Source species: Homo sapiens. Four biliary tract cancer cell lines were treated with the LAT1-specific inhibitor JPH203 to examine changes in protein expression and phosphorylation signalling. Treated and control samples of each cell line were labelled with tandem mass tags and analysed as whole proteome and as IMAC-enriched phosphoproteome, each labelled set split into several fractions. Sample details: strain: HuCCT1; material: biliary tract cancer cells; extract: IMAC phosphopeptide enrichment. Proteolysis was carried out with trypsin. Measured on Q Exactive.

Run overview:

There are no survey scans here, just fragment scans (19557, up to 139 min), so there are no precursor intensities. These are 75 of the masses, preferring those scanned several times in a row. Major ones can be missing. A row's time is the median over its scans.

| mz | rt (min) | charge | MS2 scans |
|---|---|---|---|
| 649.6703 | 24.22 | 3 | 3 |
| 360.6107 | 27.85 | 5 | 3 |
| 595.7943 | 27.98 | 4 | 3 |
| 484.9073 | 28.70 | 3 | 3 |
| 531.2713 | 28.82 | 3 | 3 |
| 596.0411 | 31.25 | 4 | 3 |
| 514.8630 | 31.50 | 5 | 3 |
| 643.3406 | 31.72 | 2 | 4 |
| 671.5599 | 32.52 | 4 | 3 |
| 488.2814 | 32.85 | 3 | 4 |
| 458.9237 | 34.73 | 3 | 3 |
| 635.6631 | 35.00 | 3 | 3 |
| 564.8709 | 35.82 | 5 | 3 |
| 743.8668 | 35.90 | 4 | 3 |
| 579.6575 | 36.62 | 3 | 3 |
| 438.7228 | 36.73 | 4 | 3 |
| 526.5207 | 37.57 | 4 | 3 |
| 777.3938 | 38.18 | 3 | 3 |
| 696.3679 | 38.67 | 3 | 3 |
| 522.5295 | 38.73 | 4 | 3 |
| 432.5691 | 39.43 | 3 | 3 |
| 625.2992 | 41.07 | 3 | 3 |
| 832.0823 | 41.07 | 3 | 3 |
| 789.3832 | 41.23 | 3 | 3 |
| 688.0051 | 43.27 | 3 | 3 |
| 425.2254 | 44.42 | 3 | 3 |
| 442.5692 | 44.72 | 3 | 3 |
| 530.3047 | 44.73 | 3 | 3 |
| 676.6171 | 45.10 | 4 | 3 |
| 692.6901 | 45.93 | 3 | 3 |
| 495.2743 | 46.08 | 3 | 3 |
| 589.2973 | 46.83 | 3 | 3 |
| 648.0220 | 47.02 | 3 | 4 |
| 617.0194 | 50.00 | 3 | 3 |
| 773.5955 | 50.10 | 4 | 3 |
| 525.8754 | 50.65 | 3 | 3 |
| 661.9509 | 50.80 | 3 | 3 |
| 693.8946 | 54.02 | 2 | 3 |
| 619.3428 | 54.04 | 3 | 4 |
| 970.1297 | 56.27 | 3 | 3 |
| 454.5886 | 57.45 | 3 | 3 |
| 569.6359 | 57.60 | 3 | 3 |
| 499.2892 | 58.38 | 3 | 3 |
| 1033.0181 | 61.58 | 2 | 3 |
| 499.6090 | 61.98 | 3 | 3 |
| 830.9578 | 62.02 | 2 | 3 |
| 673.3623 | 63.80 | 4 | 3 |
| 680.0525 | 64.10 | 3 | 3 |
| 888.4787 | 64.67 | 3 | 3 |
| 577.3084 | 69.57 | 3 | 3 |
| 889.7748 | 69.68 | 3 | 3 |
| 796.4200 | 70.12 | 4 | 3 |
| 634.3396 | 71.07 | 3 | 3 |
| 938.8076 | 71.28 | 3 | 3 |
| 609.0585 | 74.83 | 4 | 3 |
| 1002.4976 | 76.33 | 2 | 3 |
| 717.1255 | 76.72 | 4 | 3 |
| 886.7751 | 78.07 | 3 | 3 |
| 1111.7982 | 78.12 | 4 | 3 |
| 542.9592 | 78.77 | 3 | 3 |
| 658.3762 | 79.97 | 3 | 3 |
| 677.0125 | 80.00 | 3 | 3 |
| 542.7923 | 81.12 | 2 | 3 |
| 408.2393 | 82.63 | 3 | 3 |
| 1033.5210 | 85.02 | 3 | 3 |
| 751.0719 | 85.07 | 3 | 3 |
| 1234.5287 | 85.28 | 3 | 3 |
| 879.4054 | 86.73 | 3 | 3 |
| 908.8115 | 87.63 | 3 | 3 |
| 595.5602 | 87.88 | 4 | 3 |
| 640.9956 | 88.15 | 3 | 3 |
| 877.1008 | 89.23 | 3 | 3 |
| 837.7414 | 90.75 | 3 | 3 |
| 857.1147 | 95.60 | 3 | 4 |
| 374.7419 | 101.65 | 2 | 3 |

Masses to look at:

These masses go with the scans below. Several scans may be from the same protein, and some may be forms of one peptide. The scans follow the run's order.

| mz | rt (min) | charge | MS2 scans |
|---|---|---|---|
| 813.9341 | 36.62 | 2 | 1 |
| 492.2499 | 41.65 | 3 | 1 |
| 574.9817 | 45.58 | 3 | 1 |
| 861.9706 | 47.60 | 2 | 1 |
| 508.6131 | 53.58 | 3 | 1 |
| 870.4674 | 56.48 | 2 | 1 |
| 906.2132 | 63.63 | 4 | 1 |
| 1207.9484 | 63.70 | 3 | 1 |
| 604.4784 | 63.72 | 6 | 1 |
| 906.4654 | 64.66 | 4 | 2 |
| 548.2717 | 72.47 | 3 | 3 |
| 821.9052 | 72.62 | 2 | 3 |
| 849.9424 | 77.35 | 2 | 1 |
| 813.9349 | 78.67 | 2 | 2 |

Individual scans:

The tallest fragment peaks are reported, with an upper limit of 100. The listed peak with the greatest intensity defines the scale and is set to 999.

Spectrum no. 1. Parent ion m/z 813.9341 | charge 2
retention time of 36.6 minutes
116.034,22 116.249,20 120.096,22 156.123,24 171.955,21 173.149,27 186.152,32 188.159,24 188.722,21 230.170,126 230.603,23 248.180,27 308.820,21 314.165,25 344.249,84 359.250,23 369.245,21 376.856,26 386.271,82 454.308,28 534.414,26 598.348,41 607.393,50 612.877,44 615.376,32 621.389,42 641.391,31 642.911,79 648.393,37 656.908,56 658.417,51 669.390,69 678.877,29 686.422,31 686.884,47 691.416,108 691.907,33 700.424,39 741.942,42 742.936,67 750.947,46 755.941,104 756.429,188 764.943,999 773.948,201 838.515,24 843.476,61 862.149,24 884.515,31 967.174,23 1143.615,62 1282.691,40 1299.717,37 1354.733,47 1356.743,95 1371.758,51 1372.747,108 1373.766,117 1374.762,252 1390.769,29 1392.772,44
Candidates: {"(+229.16)-RTQAPTK(+229.16)AS(+79.97)E": 0.99}
From: Large ribosomal subunit protein eL29 (RPL29, P47914)
Ions assigned: 230.170 cleaved tag | 386.271 b(1) | 598.348 b(3)-NH3 | 612.877 b(7)-NH3 2+ | 615.376 b(3) | 621.389 b(7) 2+ | 648.393 b(8)-NH3 2+ | 656.908 b(8) 2+ | 669.390 b(4)-NH3 | 691.416 b(9)-H3PO4 2+ | 764.943 precursor-H3PO4 2+ | 843.476 y(6)-H3PO4 | 884.515 b(6) | 1143.615 y(9)-H3PO4

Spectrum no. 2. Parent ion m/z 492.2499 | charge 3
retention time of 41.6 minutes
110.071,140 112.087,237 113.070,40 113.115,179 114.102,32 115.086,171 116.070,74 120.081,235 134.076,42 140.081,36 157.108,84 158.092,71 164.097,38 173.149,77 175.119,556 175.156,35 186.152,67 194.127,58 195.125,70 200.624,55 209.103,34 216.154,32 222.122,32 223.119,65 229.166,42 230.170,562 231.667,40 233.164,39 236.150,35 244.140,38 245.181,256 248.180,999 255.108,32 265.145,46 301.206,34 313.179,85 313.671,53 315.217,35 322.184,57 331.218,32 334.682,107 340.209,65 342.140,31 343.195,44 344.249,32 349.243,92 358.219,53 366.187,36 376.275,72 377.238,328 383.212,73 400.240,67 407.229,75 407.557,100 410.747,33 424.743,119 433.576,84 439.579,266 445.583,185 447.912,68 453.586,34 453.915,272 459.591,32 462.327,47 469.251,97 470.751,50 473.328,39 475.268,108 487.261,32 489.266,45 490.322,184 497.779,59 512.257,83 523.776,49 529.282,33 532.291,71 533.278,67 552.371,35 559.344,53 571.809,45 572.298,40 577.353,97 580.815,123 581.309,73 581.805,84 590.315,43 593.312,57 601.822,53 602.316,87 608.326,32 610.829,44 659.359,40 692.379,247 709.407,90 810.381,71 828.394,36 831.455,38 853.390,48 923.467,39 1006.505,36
Candidates: {"(+229.16)-FISDRES(+79.97)RR": 0.99}
From: Sodium-coupled neutral amino acid symporter 1 (SLC38A1, Q9H2H9)
Ions assigned: 112.087 imm. R-NH3 | 120.081 imm. F | 157.108 y(1)-H2O | 158.092 y(1)-NH3 | 175.119 y(1) | 200.624 y(3)-H3PO4 2+ | 230.170 cleaved tag | 265.145 y(4)-H3PO4 2+ | 331.218 y(2) | 343.195 y(5)-H3PO4 2+ | 349.243 a(1) | 377.238 b(1) | 400.240 y(3)-H3PO4 | 424.743 b(5) 2+ | 459.591 precursor-H3PO4 3+ | 462.327 a(2) | 489.266 b(6) 2+ | 490.322 b(2) | 523.776 b(7)-H3PO4 2+ | 529.282 y(4)-H3PO4 | 559.344 b(3)-H2O | 577.353 b(3) | 601.822 b(8)-H3PO4 2+ | 692.379 b(4) | 831.455 b(5)-NH3

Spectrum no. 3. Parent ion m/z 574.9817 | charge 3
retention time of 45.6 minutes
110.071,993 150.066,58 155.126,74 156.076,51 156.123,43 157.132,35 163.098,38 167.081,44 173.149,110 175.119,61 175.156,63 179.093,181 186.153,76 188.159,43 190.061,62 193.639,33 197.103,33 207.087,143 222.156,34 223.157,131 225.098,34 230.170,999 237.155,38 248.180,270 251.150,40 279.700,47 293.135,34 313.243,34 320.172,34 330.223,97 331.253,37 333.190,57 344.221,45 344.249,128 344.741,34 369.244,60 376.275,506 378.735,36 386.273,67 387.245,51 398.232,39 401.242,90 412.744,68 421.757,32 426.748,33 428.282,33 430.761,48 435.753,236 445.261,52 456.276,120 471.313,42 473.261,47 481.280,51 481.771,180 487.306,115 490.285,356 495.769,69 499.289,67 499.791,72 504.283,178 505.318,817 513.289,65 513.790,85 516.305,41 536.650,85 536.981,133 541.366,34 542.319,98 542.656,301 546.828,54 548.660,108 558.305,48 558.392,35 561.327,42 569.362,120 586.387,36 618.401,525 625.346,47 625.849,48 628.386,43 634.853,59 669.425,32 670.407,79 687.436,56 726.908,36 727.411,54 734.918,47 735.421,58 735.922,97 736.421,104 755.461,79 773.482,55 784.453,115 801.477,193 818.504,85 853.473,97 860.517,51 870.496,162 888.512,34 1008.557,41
Candidates: {"(+229.16)-RSLTNS(+79.97)HLEK(+229.16)": 0.99}
From: Sodium-coupled neutral amino acid symporter 1 (SLC38A1, Q9H2H9)
Ions assigned: 110.071 imm. H | 193.639 b(1) 2+ | 223.157 int. HL-CO | 230.170 cleaved tag | 237.155 b(2) 2+ | 251.150 int. HL | 344.221 b(4) 2+ | 376.275 y(1) | 386.273 b(1) | 401.242 b(5) 2+ | 412.744 y(5)-H3PO4 2+ | 435.753 b(6)-H3PO4 2+ | 456.276 b(2)-NH3 | 487.306 y(2)-H2O | 504.283 b(7)-H3PO4 2+ | 505.318 y(2) | 542.319 precursor-H3PO4 3+ | 558.392 a(3) | 569.362 b(3)-NH3 | 586.387 b(3) | 618.401 y(3) | 625.346 b(9)-H3PO4 2+ | 625.849 b(9)-H3PO4 2+ isotope | 669.425 b(4)-H2O | 670.407 b(4)-NH3 | 687.436 b(4) | 755.461 y(4) | 773.482 a(5) | 784.453 b(5)-NH3 | 801.477 b(5) | 870.496 b(6)-H3PO4

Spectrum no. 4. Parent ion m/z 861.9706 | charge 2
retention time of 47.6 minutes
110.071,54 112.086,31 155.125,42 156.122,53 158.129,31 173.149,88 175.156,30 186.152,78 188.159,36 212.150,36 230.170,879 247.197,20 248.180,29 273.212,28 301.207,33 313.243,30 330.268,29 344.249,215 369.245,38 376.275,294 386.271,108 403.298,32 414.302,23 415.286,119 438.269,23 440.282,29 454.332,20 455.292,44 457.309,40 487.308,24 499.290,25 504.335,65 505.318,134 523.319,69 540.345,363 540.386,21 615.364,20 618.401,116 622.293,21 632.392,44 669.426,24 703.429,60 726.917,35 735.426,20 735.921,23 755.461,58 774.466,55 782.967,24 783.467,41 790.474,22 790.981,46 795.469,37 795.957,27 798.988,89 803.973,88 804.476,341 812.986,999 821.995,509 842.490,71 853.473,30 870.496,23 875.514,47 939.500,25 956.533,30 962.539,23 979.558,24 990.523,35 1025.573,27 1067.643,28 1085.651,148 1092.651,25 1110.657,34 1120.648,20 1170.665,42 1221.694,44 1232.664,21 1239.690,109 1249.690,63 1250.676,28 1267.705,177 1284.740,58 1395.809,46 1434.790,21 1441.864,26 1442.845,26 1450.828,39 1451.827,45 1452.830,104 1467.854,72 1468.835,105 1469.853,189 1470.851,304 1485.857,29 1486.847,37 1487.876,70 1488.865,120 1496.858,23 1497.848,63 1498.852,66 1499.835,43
Same neutral mass as scan 3, in a different charge state, but 2 min later. A modification may sit on another residue here, which would move the fragments between the two sites. Shared peaks include that scan's b(1), y(1), y(2), y(3) and y(4).
Candidates: {"(+229.16)-RS(+79.97)LTNSHLEK(+229.16)": 0.95}
From: Sodium-coupled neutral amino acid symporter 1 (SLC38A1, Q9H2H9)
Ions assigned: 110.071 imm. H | 112.086 imm. R-NH3 | 230.170 cleaved tag | 376.275 y(1) | 386.271 b(1) | 455.292 b(2)-H3PO4 | 487.308 y(2)-H2O | 505.318 y(2) | 618.401 y(3) | 669.426 b(4)-H3PO4 | 755.461 y(4) | 783.467 b(5)-H3PO4 | 812.986 precursor-H3PO4 2+ | 842.490 y(5) | 870.496 b(6)-H3PO4 | 939.500 y(6)-NH3 | 956.533 y(6) | 1120.648 b(8)-H3PO4 | 1170.665 y(8) | 1239.690 y(9)-H3PO4 | 1249.690 b(9)-H3PO4

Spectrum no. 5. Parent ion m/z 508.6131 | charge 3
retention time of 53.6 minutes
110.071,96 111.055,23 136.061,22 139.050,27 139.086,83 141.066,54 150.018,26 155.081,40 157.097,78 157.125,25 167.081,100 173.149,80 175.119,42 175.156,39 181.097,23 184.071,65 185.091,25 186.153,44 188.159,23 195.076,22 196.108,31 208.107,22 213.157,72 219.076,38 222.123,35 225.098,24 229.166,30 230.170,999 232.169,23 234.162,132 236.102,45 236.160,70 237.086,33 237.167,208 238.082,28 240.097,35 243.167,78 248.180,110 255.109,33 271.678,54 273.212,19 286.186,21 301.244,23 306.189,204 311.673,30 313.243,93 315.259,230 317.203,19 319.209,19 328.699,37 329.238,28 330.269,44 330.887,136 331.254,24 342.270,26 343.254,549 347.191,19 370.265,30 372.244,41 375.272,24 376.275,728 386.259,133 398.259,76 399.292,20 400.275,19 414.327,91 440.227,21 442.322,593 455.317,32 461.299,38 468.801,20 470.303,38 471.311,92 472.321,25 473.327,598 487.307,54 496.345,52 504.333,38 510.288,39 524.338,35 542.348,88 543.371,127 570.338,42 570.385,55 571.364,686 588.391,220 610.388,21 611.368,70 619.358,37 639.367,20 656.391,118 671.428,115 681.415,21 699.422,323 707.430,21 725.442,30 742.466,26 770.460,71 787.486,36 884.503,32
Candidates: {"(+229.16)-LVEQANS(+79.97)PK(+229.16)": 0.99}
From: Pre-mRNA-splicing factor SLU7 (SLU7, O95391)
Ions assigned: 230.170 cleaved tag | 237.167 y(2) 2+ | 271.678 y(3)-H3PO4 2+ | 315.259 a(1) | 328.699 y(4)-H3PO4 2+ | 343.254 b(1) | 376.275 y(1) | 414.327 a(2) | 442.322 b(2) | 455.317 y(2)-H2O | 473.327 y(2) | 542.348 y(3)-H3PO4 | 543.371 a(3) | 571.364 b(3) | 656.391 y(4)-H3PO4 | 671.428 a(4) | 681.415 b(4)-H2O | 699.422 b(4) | 742.466 a(5) | 770.460 b(5) | 884.503 b(6)

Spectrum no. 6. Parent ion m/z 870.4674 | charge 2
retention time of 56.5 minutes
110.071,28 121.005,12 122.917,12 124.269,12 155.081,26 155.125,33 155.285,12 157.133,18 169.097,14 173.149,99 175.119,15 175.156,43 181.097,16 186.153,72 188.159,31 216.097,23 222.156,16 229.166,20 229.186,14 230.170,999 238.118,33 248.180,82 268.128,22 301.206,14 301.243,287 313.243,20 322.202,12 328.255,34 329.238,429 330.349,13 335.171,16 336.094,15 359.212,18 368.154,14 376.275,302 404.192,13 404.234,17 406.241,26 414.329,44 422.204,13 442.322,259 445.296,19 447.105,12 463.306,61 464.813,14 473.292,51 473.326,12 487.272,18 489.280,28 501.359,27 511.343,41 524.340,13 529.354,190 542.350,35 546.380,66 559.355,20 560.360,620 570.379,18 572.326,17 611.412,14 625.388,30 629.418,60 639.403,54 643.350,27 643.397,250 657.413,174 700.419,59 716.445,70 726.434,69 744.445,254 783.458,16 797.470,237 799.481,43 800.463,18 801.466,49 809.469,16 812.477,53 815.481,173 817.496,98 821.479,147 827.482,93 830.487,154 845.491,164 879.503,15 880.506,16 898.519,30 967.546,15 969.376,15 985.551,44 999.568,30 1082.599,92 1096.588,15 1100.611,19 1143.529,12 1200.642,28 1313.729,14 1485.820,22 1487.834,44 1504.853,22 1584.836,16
Candidates: {"(+229.16)-VLSQSTPGT(+79.97)PSK(+229.16)": 0.99}
From: Protein lin-54 homolog (LIN54, Q6MZP7)
Ions assigned: 155.081 int. PG | 216.097 int. SQ | 230.170 cleaved tag | 301.243 a(1) | 329.238 b(1) | 336.094 int. PGT(+79.97) | 376.275 y(1) | 414.329 a(2) | 442.322 b(2) | 445.296 y(2)-H2O | 463.306 y(2) | 501.359 a(3) | 511.343 b(3)-H2O | 529.354 b(3) | 542.350 y(3)-H2O | 560.360 y(3) | 629.418 a(4) | 639.403 b(4)-H2O | 643.397 y(4)-H3PO4 | 657.413 b(4) | 700.419 y(5)-H3PO4 | 716.445 a(5) | 726.434 b(5)-H2O | 744.445 b(5) | 797.470 y(6)-H3PO4 | 817.496 a(6) | 821.479 precursor-H3PO4 2+ | 827.482 b(6)-H2O | 845.491 b(6) | 898.519 y(7)-H3PO4 | 985.551 y(8)-H3PO4 | 999.568 b(8) | 1082.599 b(9)-H3PO4 | 1200.642 y(10)-H3PO4 | 1313.729 y(11)-H3PO4

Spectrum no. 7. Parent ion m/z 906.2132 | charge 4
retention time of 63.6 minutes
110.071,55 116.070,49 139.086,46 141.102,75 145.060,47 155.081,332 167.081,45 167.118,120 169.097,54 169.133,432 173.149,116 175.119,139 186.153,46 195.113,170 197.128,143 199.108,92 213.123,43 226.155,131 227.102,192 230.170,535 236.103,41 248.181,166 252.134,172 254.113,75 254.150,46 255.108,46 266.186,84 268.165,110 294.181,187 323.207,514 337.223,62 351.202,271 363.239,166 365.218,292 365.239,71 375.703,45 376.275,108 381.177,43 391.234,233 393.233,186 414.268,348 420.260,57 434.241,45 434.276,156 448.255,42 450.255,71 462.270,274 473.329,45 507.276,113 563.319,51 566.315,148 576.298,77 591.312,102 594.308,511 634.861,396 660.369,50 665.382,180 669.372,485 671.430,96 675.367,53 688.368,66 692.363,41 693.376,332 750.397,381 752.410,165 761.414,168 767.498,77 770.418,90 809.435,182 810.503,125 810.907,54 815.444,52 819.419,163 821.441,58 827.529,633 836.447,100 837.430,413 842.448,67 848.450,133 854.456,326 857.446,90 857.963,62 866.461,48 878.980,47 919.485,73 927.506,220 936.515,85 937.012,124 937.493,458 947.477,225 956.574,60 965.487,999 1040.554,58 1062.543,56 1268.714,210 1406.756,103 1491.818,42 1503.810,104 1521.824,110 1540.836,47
Candidates: {"(+229.16)-YGGSVGSQPPPVAPEPGPVPSS(+79.97)PSQEPPTK(+229.16)R": 0.95}
From: UBX domain-containing protein 1 (UBXN1, Q04323)
Ions assigned: 141.102 int. AP-CO | 145.060 int. GS | 155.081 int. PG | 167.118 int. PP-CO | 169.097 int. AP | 169.133 int. PV-CO | 175.119 y(1) | 195.113 int. PP | 197.128 int. PV | 199.108 int. PT | 227.102 int. PE | 230.170 cleaved tag | 252.134 int. PGP | 254.150 int. GPV | 268.165 int. PVA | 294.181 int. PPV | 351.202 int. PGPV | 365.218 int. PPVA | 365.239 a(1) | 381.177 int. PEPG | 391.234 int. PPPV | 393.233 b(1) | 414.268 y(5) 2+ | 448.255 int. PGPVP | 450.255 b(2) | 462.270 int. PPPVA | 507.276 b(3) | 566.315 a(4) | 576.298 b(4)-H2O | 591.312 int. PPVAPE | 594.308 b(4) | 634.861 y(9) 2+ | 665.382 a(5) | 669.372 y(10)-H3PO4 2+ | 675.367 b(5)-H2O | 693.376 b(5) | 750.397 b(6) | 761.414 y(12)-H3PO4 2+ | 809.435 a(7) | 810.503 y(5)-NH3 | 819.419 b(7)-H2O | 827.529 y(5) | 837.430 b(7) | 936.515 y(16)-H3PO4 2+ | 937.012 y(16)-H3PO4 2+ isotope | 937.493 a(8) | 947.477 b(8)-H2O | 956.574 y(6) | 965.487 b(8) | 1062.543 b(9) | 1268.714 y(9) | 1521.824 y(12)-H3PO4

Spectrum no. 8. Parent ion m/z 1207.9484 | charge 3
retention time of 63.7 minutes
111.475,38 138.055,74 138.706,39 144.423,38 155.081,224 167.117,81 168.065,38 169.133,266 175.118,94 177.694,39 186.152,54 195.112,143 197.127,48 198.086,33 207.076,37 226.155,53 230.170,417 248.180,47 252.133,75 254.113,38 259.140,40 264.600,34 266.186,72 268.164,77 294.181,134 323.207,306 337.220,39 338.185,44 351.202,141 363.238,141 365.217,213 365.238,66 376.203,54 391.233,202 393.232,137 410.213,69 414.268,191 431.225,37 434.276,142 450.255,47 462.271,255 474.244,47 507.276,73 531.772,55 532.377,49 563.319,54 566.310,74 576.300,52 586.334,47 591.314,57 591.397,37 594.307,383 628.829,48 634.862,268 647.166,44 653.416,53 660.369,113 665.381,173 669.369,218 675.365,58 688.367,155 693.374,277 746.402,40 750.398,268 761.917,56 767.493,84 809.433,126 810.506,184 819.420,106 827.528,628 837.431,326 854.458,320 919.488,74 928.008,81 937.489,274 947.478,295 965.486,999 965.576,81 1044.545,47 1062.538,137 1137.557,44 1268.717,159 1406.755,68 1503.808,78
The same neutral mass as scan 7, at another charge and at about the same time. Shared peaks include scan 7's b(7), b(8), b(9), y(1), y(5), y(5) 2+, y(9) and y(9) 2+.
Candidates: {"(+229.16)-YGGSVGSQPPPVAPEPGPVPSS(+79.97)PSQEPPTK(+229.16)R": 0.95}
From: UBX domain-containing protein 1 (UBXN1, Q04323)
Ions assigned: 155.081 int. PG | 167.117 int. PP-CO | 169.133 int. PV-CO | 175.118 y(1) | 195.112 int. PP | 197.127 int. PV | 230.170 cleaved tag | 252.133 int. PGP | 268.164 int. PVA | 294.181 int. PPV | 351.202 int. PGPV | 365.217 int. PPVA | 365.238 a(1) | 391.233 int. PPPV | 393.232 b(1) | 414.268 y(5) 2+ | 450.255 b(2) | 462.271 int. PPPVA | 507.276 b(3) | 532.377 y(2) | 566.310 a(4) | 576.300 b(4)-H2O | 586.334 y(8) 2+ | 591.314 int. PPVAPE | 594.307 b(4) | 634.862 y(9) 2+ | 653.416 int. PPTK(+229.16) | 665.381 a(5) | 669.369 y(10)-H3PO4 2+ | 675.365 b(5)-H2O | 693.374 b(5) | 750.398 b(6) | 809.433 a(7) | 810.506 y(5)-NH3 | 819.420 b(7)-H2O | 827.528 y(5) | 837.431 b(7) | 937.489 a(8) | 947.478 b(8)-H2O | 965.486 b(8) | 1062.538 b(9) | 1268.717 y(9)

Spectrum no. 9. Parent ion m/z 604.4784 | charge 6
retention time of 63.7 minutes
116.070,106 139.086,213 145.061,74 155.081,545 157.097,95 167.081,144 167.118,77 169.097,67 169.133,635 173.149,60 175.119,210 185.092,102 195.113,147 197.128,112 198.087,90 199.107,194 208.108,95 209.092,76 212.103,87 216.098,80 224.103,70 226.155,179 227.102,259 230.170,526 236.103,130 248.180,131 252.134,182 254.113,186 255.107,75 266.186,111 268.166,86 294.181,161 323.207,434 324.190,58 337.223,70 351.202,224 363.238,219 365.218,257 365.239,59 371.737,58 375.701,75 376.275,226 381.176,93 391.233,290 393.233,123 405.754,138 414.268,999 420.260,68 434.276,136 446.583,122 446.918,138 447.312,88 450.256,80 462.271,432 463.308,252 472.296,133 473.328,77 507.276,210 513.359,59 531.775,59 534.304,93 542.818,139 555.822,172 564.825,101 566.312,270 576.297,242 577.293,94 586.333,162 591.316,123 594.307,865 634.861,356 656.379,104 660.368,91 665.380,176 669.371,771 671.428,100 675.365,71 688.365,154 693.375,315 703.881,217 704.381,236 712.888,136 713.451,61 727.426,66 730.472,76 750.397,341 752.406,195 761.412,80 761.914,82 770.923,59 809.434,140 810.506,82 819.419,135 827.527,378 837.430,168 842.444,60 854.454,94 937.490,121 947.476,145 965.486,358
The same neutral mass as scan 7, at another charge and at about the same time. Recurring here: scan 7's b(5), b(6), b(7), b(8), y(1), y(5), y(5) 2+ and y(9) 2+.
Candidates: {"(+229.16)-YGGSVGSQPPPVAPEPGPVPSS(+79.97)PSQEPPTK(+229.16)R": 0.95}
From: UBX domain-containing protein 1 (UBXN1, Q04323)
Ions assigned: 175.119 y(1) | 230.170 cleaved tag | 252.134 int. PGP | 268.166 int. PVA | 294.181 int. PPV | 351.202 int. PGPV | 365.218 int. PPVA | 365.239 a(1) | 381.176 int. PEPG | 391.233 int. PPPV | 393.233 b(1) | 405.754 y(5)-NH3 2+ | 414.268 y(5) 2+ | 450.256 b(2) | 462.271 int. PPPVA | 507.276 b(3) | 534.304 y(7)-NH3 2+ | 542.818 y(7) 2+ | 566.312 a(4) | 576.297 b(4)-H2O | 577.293 int. PEPGPV | 586.333 y(8) 2+ | 591.316 int. PPVAPE | 594.307 b(4) | 634.861 y(9) 2+ | 665.380 a(5) | 669.371 y(10)-H3PO4 2+ | 675.365 b(5)-H2O | 693.375 b(5) | 712.888 y(11)-H3PO4 2+ | 713.451 y(4)-NH3 | 730.472 y(4) | 750.397 b(6) | 761.412 y(12)-H3PO4 2+ | 761.914 y(12)-H3PO4 2+ isotope | 809.434 a(7) | 810.506 y(5)-NH3 | 819.419 b(7)-H2O | 827.527 y(5) | 837.430 b(7) | 937.490 a(8) | 947.476 b(8)-H2O | 965.486 b(8)

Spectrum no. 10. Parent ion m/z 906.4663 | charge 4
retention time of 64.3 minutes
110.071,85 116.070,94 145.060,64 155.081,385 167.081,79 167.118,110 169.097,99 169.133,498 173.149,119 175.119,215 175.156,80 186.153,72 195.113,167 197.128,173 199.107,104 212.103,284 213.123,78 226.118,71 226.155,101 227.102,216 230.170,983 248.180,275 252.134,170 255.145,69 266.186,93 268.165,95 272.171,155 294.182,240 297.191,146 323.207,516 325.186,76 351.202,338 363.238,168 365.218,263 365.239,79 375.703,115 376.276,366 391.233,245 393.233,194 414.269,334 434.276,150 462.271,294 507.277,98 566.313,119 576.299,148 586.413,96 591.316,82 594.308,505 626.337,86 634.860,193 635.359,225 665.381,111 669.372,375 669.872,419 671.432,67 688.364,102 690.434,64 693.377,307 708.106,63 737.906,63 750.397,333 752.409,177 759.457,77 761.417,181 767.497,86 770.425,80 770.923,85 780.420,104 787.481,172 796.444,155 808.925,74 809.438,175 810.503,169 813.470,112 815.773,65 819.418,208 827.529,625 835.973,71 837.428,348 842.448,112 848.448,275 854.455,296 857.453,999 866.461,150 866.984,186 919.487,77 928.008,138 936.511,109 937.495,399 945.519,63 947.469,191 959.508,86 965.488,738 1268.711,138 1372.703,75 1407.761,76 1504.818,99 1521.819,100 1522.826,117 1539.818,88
Candidates: {"(+229.16)-YGGSVGSQPPPVAPEPGPVPSS(+79.97)PSQEPPTK(+229.16)R as its M+1 isotope": 0.85, "other": 0.15}
From: UBX domain-containing protein 1 (UBXN1, Q04323)
Ions assigned: 175.119 y(1) | 230.170 cleaved tag | 252.134 int. PGP | 268.165 int. PVA | 294.182 int. PPV | 351.202 int. PGPV | 365.218 int. PPVA | 365.239 a(1) | 391.233 int. PPPV | 393.233 b(1) | 414.269 y(5) 2+ | 462.271 int. PPPVA | 507.277 b(3) | 566.313 a(4) | 576.299 b(4)-H2O | 591.316 int. PPVAPE | 594.308 b(4) | 634.860 y(9) 2+ | 635.359 y(9) 2+ isotope | 665.381 a(5) | 669.372 y(10)-H3PO4 2+ | 669.872 y(10)-H3PO4 2+ isotope | 693.377 b(5) | 750.397 b(6) | 761.417 y(12)-H3PO4 2+ | 809.438 a(7) | 810.503 y(5)-NH3 | 819.418 b(7)-H2O | 827.529 y(5) | 837.428 b(7) | 936.511 y(16)-H3PO4 2+ | 937.495 a(8) | 947.469 b(8)-H2O | 965.488 b(8) | 1268.711 y(9) | 1521.819 y(12)-H3PO4 | 1522.826 y(12)-H3PO4 isotope

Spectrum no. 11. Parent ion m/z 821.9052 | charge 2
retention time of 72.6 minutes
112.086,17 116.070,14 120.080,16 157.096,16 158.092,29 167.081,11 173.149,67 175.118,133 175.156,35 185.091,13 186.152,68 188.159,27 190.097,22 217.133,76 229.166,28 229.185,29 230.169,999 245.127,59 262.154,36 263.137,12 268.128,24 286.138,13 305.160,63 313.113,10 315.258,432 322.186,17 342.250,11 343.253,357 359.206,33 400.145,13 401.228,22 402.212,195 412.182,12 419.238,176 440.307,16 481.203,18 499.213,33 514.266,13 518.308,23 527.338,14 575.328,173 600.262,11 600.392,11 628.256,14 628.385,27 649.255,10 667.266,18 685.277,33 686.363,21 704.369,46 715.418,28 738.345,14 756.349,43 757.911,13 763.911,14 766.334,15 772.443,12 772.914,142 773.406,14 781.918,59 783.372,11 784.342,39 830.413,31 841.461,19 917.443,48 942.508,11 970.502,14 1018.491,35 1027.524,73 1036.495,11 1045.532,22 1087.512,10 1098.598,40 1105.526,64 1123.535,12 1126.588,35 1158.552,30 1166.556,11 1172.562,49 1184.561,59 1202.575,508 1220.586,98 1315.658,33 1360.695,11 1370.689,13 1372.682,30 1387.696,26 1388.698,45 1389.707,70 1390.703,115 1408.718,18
Candidates: {"(+229.16)-LPSTSGS(+79.97)EGVPFR": 0.99}
From: Ephrin type-A receptor 2 (EPHA2, P29317)
Ions assigned: 112.086 imm. R-NH3 | 120.080 imm. F | 157.096 int. GV | 158.092 y(1)-NH3 | 167.081 int. PS-H2O | 175.118 y(1) | 185.091 int. PS | 217.133 int. PF-CO | 230.169 cleaved tag | 245.127 int. PF | 268.128 int. PST-H2O | 286.138 int. PST | 305.160 y(2)-NH3 | 315.258 a(1) | 322.186 y(2) | 343.253 b(1) | 401.228 y(3)-H2O | 402.212 y(3)-NH3 | 419.238 y(3) | 440.307 b(2) | 499.213 y(9)-H2O 2+ | 518.308 y(4) | 527.338 b(3) | 575.328 y(5) | 600.392 a(4) | 628.385 b(4) | 686.363 y(6)-H2O | 704.369 y(6) | 715.418 b(5) | 772.443 b(6) | 772.914 precursor-H3PO4 2+ | 830.413 y(8)-H3PO4 | 841.461 b(7)-H3PO4 | 917.443 y(9)-H3PO4 | 970.502 b(8)-H3PO4 | 1018.491 y(10)-H3PO4 | 1027.524 b(9)-H3PO4 | 1105.526 y(11)-H3PO4 | 1126.588 b(10)-H3PO4 | 1202.575 y(12)-H3PO4

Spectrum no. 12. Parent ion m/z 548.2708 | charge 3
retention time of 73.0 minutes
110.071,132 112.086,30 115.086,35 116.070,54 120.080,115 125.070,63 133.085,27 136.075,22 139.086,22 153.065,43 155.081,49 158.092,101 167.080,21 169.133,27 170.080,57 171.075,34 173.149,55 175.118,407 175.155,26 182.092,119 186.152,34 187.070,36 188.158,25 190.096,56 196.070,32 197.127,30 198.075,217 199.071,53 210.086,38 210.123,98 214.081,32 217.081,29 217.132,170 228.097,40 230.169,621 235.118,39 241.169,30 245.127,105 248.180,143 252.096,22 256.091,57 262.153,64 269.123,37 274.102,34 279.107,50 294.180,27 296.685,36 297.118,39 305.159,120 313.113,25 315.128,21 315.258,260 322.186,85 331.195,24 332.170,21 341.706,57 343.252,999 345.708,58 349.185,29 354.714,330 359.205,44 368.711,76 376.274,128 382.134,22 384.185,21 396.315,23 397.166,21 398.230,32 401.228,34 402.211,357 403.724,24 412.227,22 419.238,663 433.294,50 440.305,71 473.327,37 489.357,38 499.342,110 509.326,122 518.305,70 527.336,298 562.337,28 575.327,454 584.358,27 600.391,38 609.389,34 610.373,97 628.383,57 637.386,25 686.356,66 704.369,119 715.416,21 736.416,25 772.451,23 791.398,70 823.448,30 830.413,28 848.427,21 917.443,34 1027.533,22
The same neutral mass as scan 11, at another charge and at about the same time. A modification may sit on another residue here, which would move the fragments between the two sites. Shared peaks include that scan's b(3), b(4), y(1), y(2), y(3), y(4), y(5) and y(6).
Candidates: {"(+229.16)-LPSTS(+79.97)GSEGVPFR": 0.75, "(+229.16)-LPSTSGS(+79.97)EGVPFR": 0.20}
Positional isomers that this scan does not fully resolve.
From: Ephrin type-A receptor 2 (EPHA2, P29317)
Ions assigned, taking the likeliest candidate: 112.086 imm. R-NH3 | 120.080 imm. F | 158.092 y(1)-NH3 | 169.133 int. VP-CO | 175.118 y(1) | 187.070 int. EG | 197.127 int. VP | 199.071 int. SE-H2O | 210.123 y(3) 2+ | 217.081 int. SE | 217.132 int. PF-CO | 230.169 cleaved tag | 245.127 int. PF | 256.091 int. GSE-H2O | 274.102 int. GSE | 305.159 y(2)-NH3 | 315.258 a(1) | 322.186 y(2) | 343.252 b(1) | 401.228 y(3)-H2O | 402.211 y(3)-NH3 | 419.238 y(3) | 440.305 b(2) | 499.342 a(3) | 509.326 b(3)-H2O | 518.305 y(4) | 527.336 b(3) | 575.327 y(5) | 600.391 a(4) | 610.373 b(4)-H2O | 628.383 b(4) | 686.356 y(6)-H2O | 704.369 y(6) | 791.398 y(7) | 830.413 y(8)-H2O | 848.427 y(8) | 917.443 y(9)-H3PO4

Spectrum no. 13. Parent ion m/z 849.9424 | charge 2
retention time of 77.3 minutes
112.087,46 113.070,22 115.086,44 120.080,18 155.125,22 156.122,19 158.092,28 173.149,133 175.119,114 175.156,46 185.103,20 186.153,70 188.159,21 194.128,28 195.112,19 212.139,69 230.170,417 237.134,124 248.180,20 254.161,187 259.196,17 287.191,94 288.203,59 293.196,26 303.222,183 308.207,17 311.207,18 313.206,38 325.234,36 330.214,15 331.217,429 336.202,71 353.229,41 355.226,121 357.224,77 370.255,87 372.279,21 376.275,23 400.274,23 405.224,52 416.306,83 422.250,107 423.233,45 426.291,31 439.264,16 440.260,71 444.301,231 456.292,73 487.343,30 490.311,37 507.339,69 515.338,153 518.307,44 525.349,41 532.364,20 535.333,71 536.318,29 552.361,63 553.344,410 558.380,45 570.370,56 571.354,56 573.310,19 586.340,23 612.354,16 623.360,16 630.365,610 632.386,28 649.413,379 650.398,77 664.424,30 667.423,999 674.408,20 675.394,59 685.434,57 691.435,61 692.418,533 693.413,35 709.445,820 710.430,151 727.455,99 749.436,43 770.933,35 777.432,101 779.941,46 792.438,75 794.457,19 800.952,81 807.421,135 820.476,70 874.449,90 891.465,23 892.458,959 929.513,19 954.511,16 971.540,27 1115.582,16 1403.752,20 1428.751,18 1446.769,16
Candidates: {"(+229.16)-TLADFDPRVS(+79.97)IR": 0.99}
From: Ephrin type-A receptor 2 (EPHA2, P29317)
Ions assigned: 112.087 imm. R-NH3 | 120.080 imm. F | 158.092 y(1)-NH3 | 175.119 y(1) | 230.170 cleaved tag | 254.161 int. PR | 288.203 y(2) | 303.222 a(1) | 331.217 b(1) | 353.229 int. PRV | 355.226 y(6)-H3PO4 2+ | 357.224 y(3)-H3PO4 | 416.306 a(2) | 426.291 b(2)-H2O | 444.301 b(2) | 456.292 y(4)-H3PO4 | 487.343 a(3) | 515.338 b(3) | 573.310 b(8) 2+ | 612.354 b(4)-H2O | 630.365 b(4) | 709.445 y(6)-H3PO4 | 749.436 a(5) | 777.432 b(5) | 800.952 precursor-H3PO4 2+ | 807.421 y(6) | 874.449 b(6)-H2O | 892.458 b(6) | 971.540 y(8)-H3PO4

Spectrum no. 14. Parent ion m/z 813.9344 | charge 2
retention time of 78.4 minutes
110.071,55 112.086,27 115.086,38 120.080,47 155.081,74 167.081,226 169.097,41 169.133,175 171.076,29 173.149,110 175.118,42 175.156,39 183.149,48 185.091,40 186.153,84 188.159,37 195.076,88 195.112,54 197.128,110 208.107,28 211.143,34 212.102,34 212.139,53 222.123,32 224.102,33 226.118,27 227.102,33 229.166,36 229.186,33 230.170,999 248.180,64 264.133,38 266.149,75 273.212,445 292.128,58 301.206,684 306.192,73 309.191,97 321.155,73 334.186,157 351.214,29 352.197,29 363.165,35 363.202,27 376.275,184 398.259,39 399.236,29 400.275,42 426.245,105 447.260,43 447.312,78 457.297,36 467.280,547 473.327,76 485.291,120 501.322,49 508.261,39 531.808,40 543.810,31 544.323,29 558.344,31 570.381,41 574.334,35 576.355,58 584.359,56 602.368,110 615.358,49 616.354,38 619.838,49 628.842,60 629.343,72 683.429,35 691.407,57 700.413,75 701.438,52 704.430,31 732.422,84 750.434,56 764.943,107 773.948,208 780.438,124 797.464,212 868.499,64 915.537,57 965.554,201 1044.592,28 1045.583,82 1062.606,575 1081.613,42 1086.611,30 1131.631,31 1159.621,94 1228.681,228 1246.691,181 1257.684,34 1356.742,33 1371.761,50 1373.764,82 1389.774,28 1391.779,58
Candidates: {"(+229.16)-ALGSGIS(+79.97)GNNAK(+229.16)": 0.98}
From: Serine/threonine-protein kinase 40 (STK40, Q8N2I9)
Ions assigned: 230.170 cleaved tag | 273.212 a(1) | 301.206 b(1) | 376.275 y(1) | 447.312 y(2) | 544.323 y(3)-NH3 | 558.344 b(4) | 732.422 y(5) | 764.943 precursor-H3PO4 2+ | 797.464 b(7)-H3PO4 | 1228.681 y(11)-H3PO4

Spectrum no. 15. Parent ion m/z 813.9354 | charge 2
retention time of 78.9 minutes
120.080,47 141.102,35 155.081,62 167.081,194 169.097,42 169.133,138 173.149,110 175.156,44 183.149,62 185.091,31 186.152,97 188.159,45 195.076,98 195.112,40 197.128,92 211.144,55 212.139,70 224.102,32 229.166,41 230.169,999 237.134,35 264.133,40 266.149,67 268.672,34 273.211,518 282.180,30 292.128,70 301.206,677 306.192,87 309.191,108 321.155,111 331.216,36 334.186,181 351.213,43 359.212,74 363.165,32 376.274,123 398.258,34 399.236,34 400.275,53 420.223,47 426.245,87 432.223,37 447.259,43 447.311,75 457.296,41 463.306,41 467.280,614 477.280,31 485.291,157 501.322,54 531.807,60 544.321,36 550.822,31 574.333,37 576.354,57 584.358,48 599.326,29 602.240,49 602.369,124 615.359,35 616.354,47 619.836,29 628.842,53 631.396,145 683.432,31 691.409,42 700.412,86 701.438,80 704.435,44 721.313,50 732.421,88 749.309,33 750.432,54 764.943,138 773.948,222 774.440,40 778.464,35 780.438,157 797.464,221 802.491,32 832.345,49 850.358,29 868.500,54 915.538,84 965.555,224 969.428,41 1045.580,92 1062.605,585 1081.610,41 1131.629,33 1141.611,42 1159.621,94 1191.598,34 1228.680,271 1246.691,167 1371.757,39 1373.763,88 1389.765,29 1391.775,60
The same precursor as scan 14. Recurring here: scan 14's b(1), y(1), y(2) and y(5).
Candidates: {"(+229.16)-ALGSGIS(+79.97)GNNAK(+229.16)": 0.80, "(+229.16)-ALGS(+79.97)GISGNNAK(+229.16)": 0.10}
Positional isomers that this scan does not fully resolve.
From: Serine/threonine-protein kinase 40 (STK40, Q8N2I9)
Ions assigned, taking the likeliest candidate: 230.169 cleaved tag | 273.211 a(1) | 301.206 b(1) | 376.274 y(1) | 447.311 y(2) | 615.359 b(5) | 732.421 y(5) | 764.943 precursor-H3PO4 2+ | 797.464 b(7)-H3PO4 | 1228.680 y(11)-H3PO4

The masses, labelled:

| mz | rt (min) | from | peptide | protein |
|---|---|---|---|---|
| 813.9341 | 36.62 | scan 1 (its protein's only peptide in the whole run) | (+229.16)-RTQAPTK(+229.16)AS(+79.97)E | RPL29 (rests on one peptide) |
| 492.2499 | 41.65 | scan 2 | (+229.16)-FISDRES(+79.97)RR | SLC38A1 |
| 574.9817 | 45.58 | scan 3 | (+229.16)-RSLTNS(+79.97)HLEK(+229.16) | SLC38A1 |
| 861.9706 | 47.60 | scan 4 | (+229.16)-RS(+79.97)LTNSHLEK(+229.16) | SLC38A1 |
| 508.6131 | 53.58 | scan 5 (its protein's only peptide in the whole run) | (+229.16)-LVEQANS(+79.97)PK(+229.16) | SLU7 (rests on one peptide) |
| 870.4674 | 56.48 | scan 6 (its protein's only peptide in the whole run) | (+229.16)-VLSQSTPGT(+79.97)PSK(+229.16) | LIN54 (rests on one peptide) |
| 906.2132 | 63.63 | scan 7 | (+229.16)-YGGSVGSQPPPVAPEPGPVPSS(+79.97)PSQEPPTK(+229.16)R | UBXN1 |
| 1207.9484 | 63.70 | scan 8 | (+229.16)-YGGSVGSQPPPVAPEPGPVPSS(+79.97)PSQEPPTK(+229.16)R | UBXN1 |
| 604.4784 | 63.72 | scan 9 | (+229.16)-YGGSVGSQPPPVAPEPGPVPSS(+79.97)PSQEPPTK(+229.16)R | UBXN1 |
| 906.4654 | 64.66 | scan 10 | (+229.16)-YGGSVGSQPPPVAPEPGPVPSS(+79.97)PSQEPPTK(+229.16)R as its M+1 isotope | UBXN1 |
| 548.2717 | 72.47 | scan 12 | (+229.16)-LPSTS(+79.97)GSEGVPFR (site uncertain) | EPHA2 |
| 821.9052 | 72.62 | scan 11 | (+229.16)-LPSTSGS(+79.97)EGVPFR | EPHA2 |
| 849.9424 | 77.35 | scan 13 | (+229.16)-TLADFDPRVS(+79.97)IR | EPHA2 |
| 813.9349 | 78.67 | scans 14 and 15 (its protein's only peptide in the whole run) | (+229.16)-ALGSGIS(+79.97)GNNAK(+229.16) | STK40 (rests on one peptide) |

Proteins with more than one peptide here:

- Scans 2, 3 and 4: 2 peptides of Sodium-coupled neutral amino acid symporter 1 (SLC38A1, Q9H2H9). These scans cover residues 43-60 of its 487 residues.
- Scans 11, 12 and 13: 2 peptides of Ephrin type-A receptor 2 (EPHA2, P29317). These scans cover residues 883-907 of its 976 residues.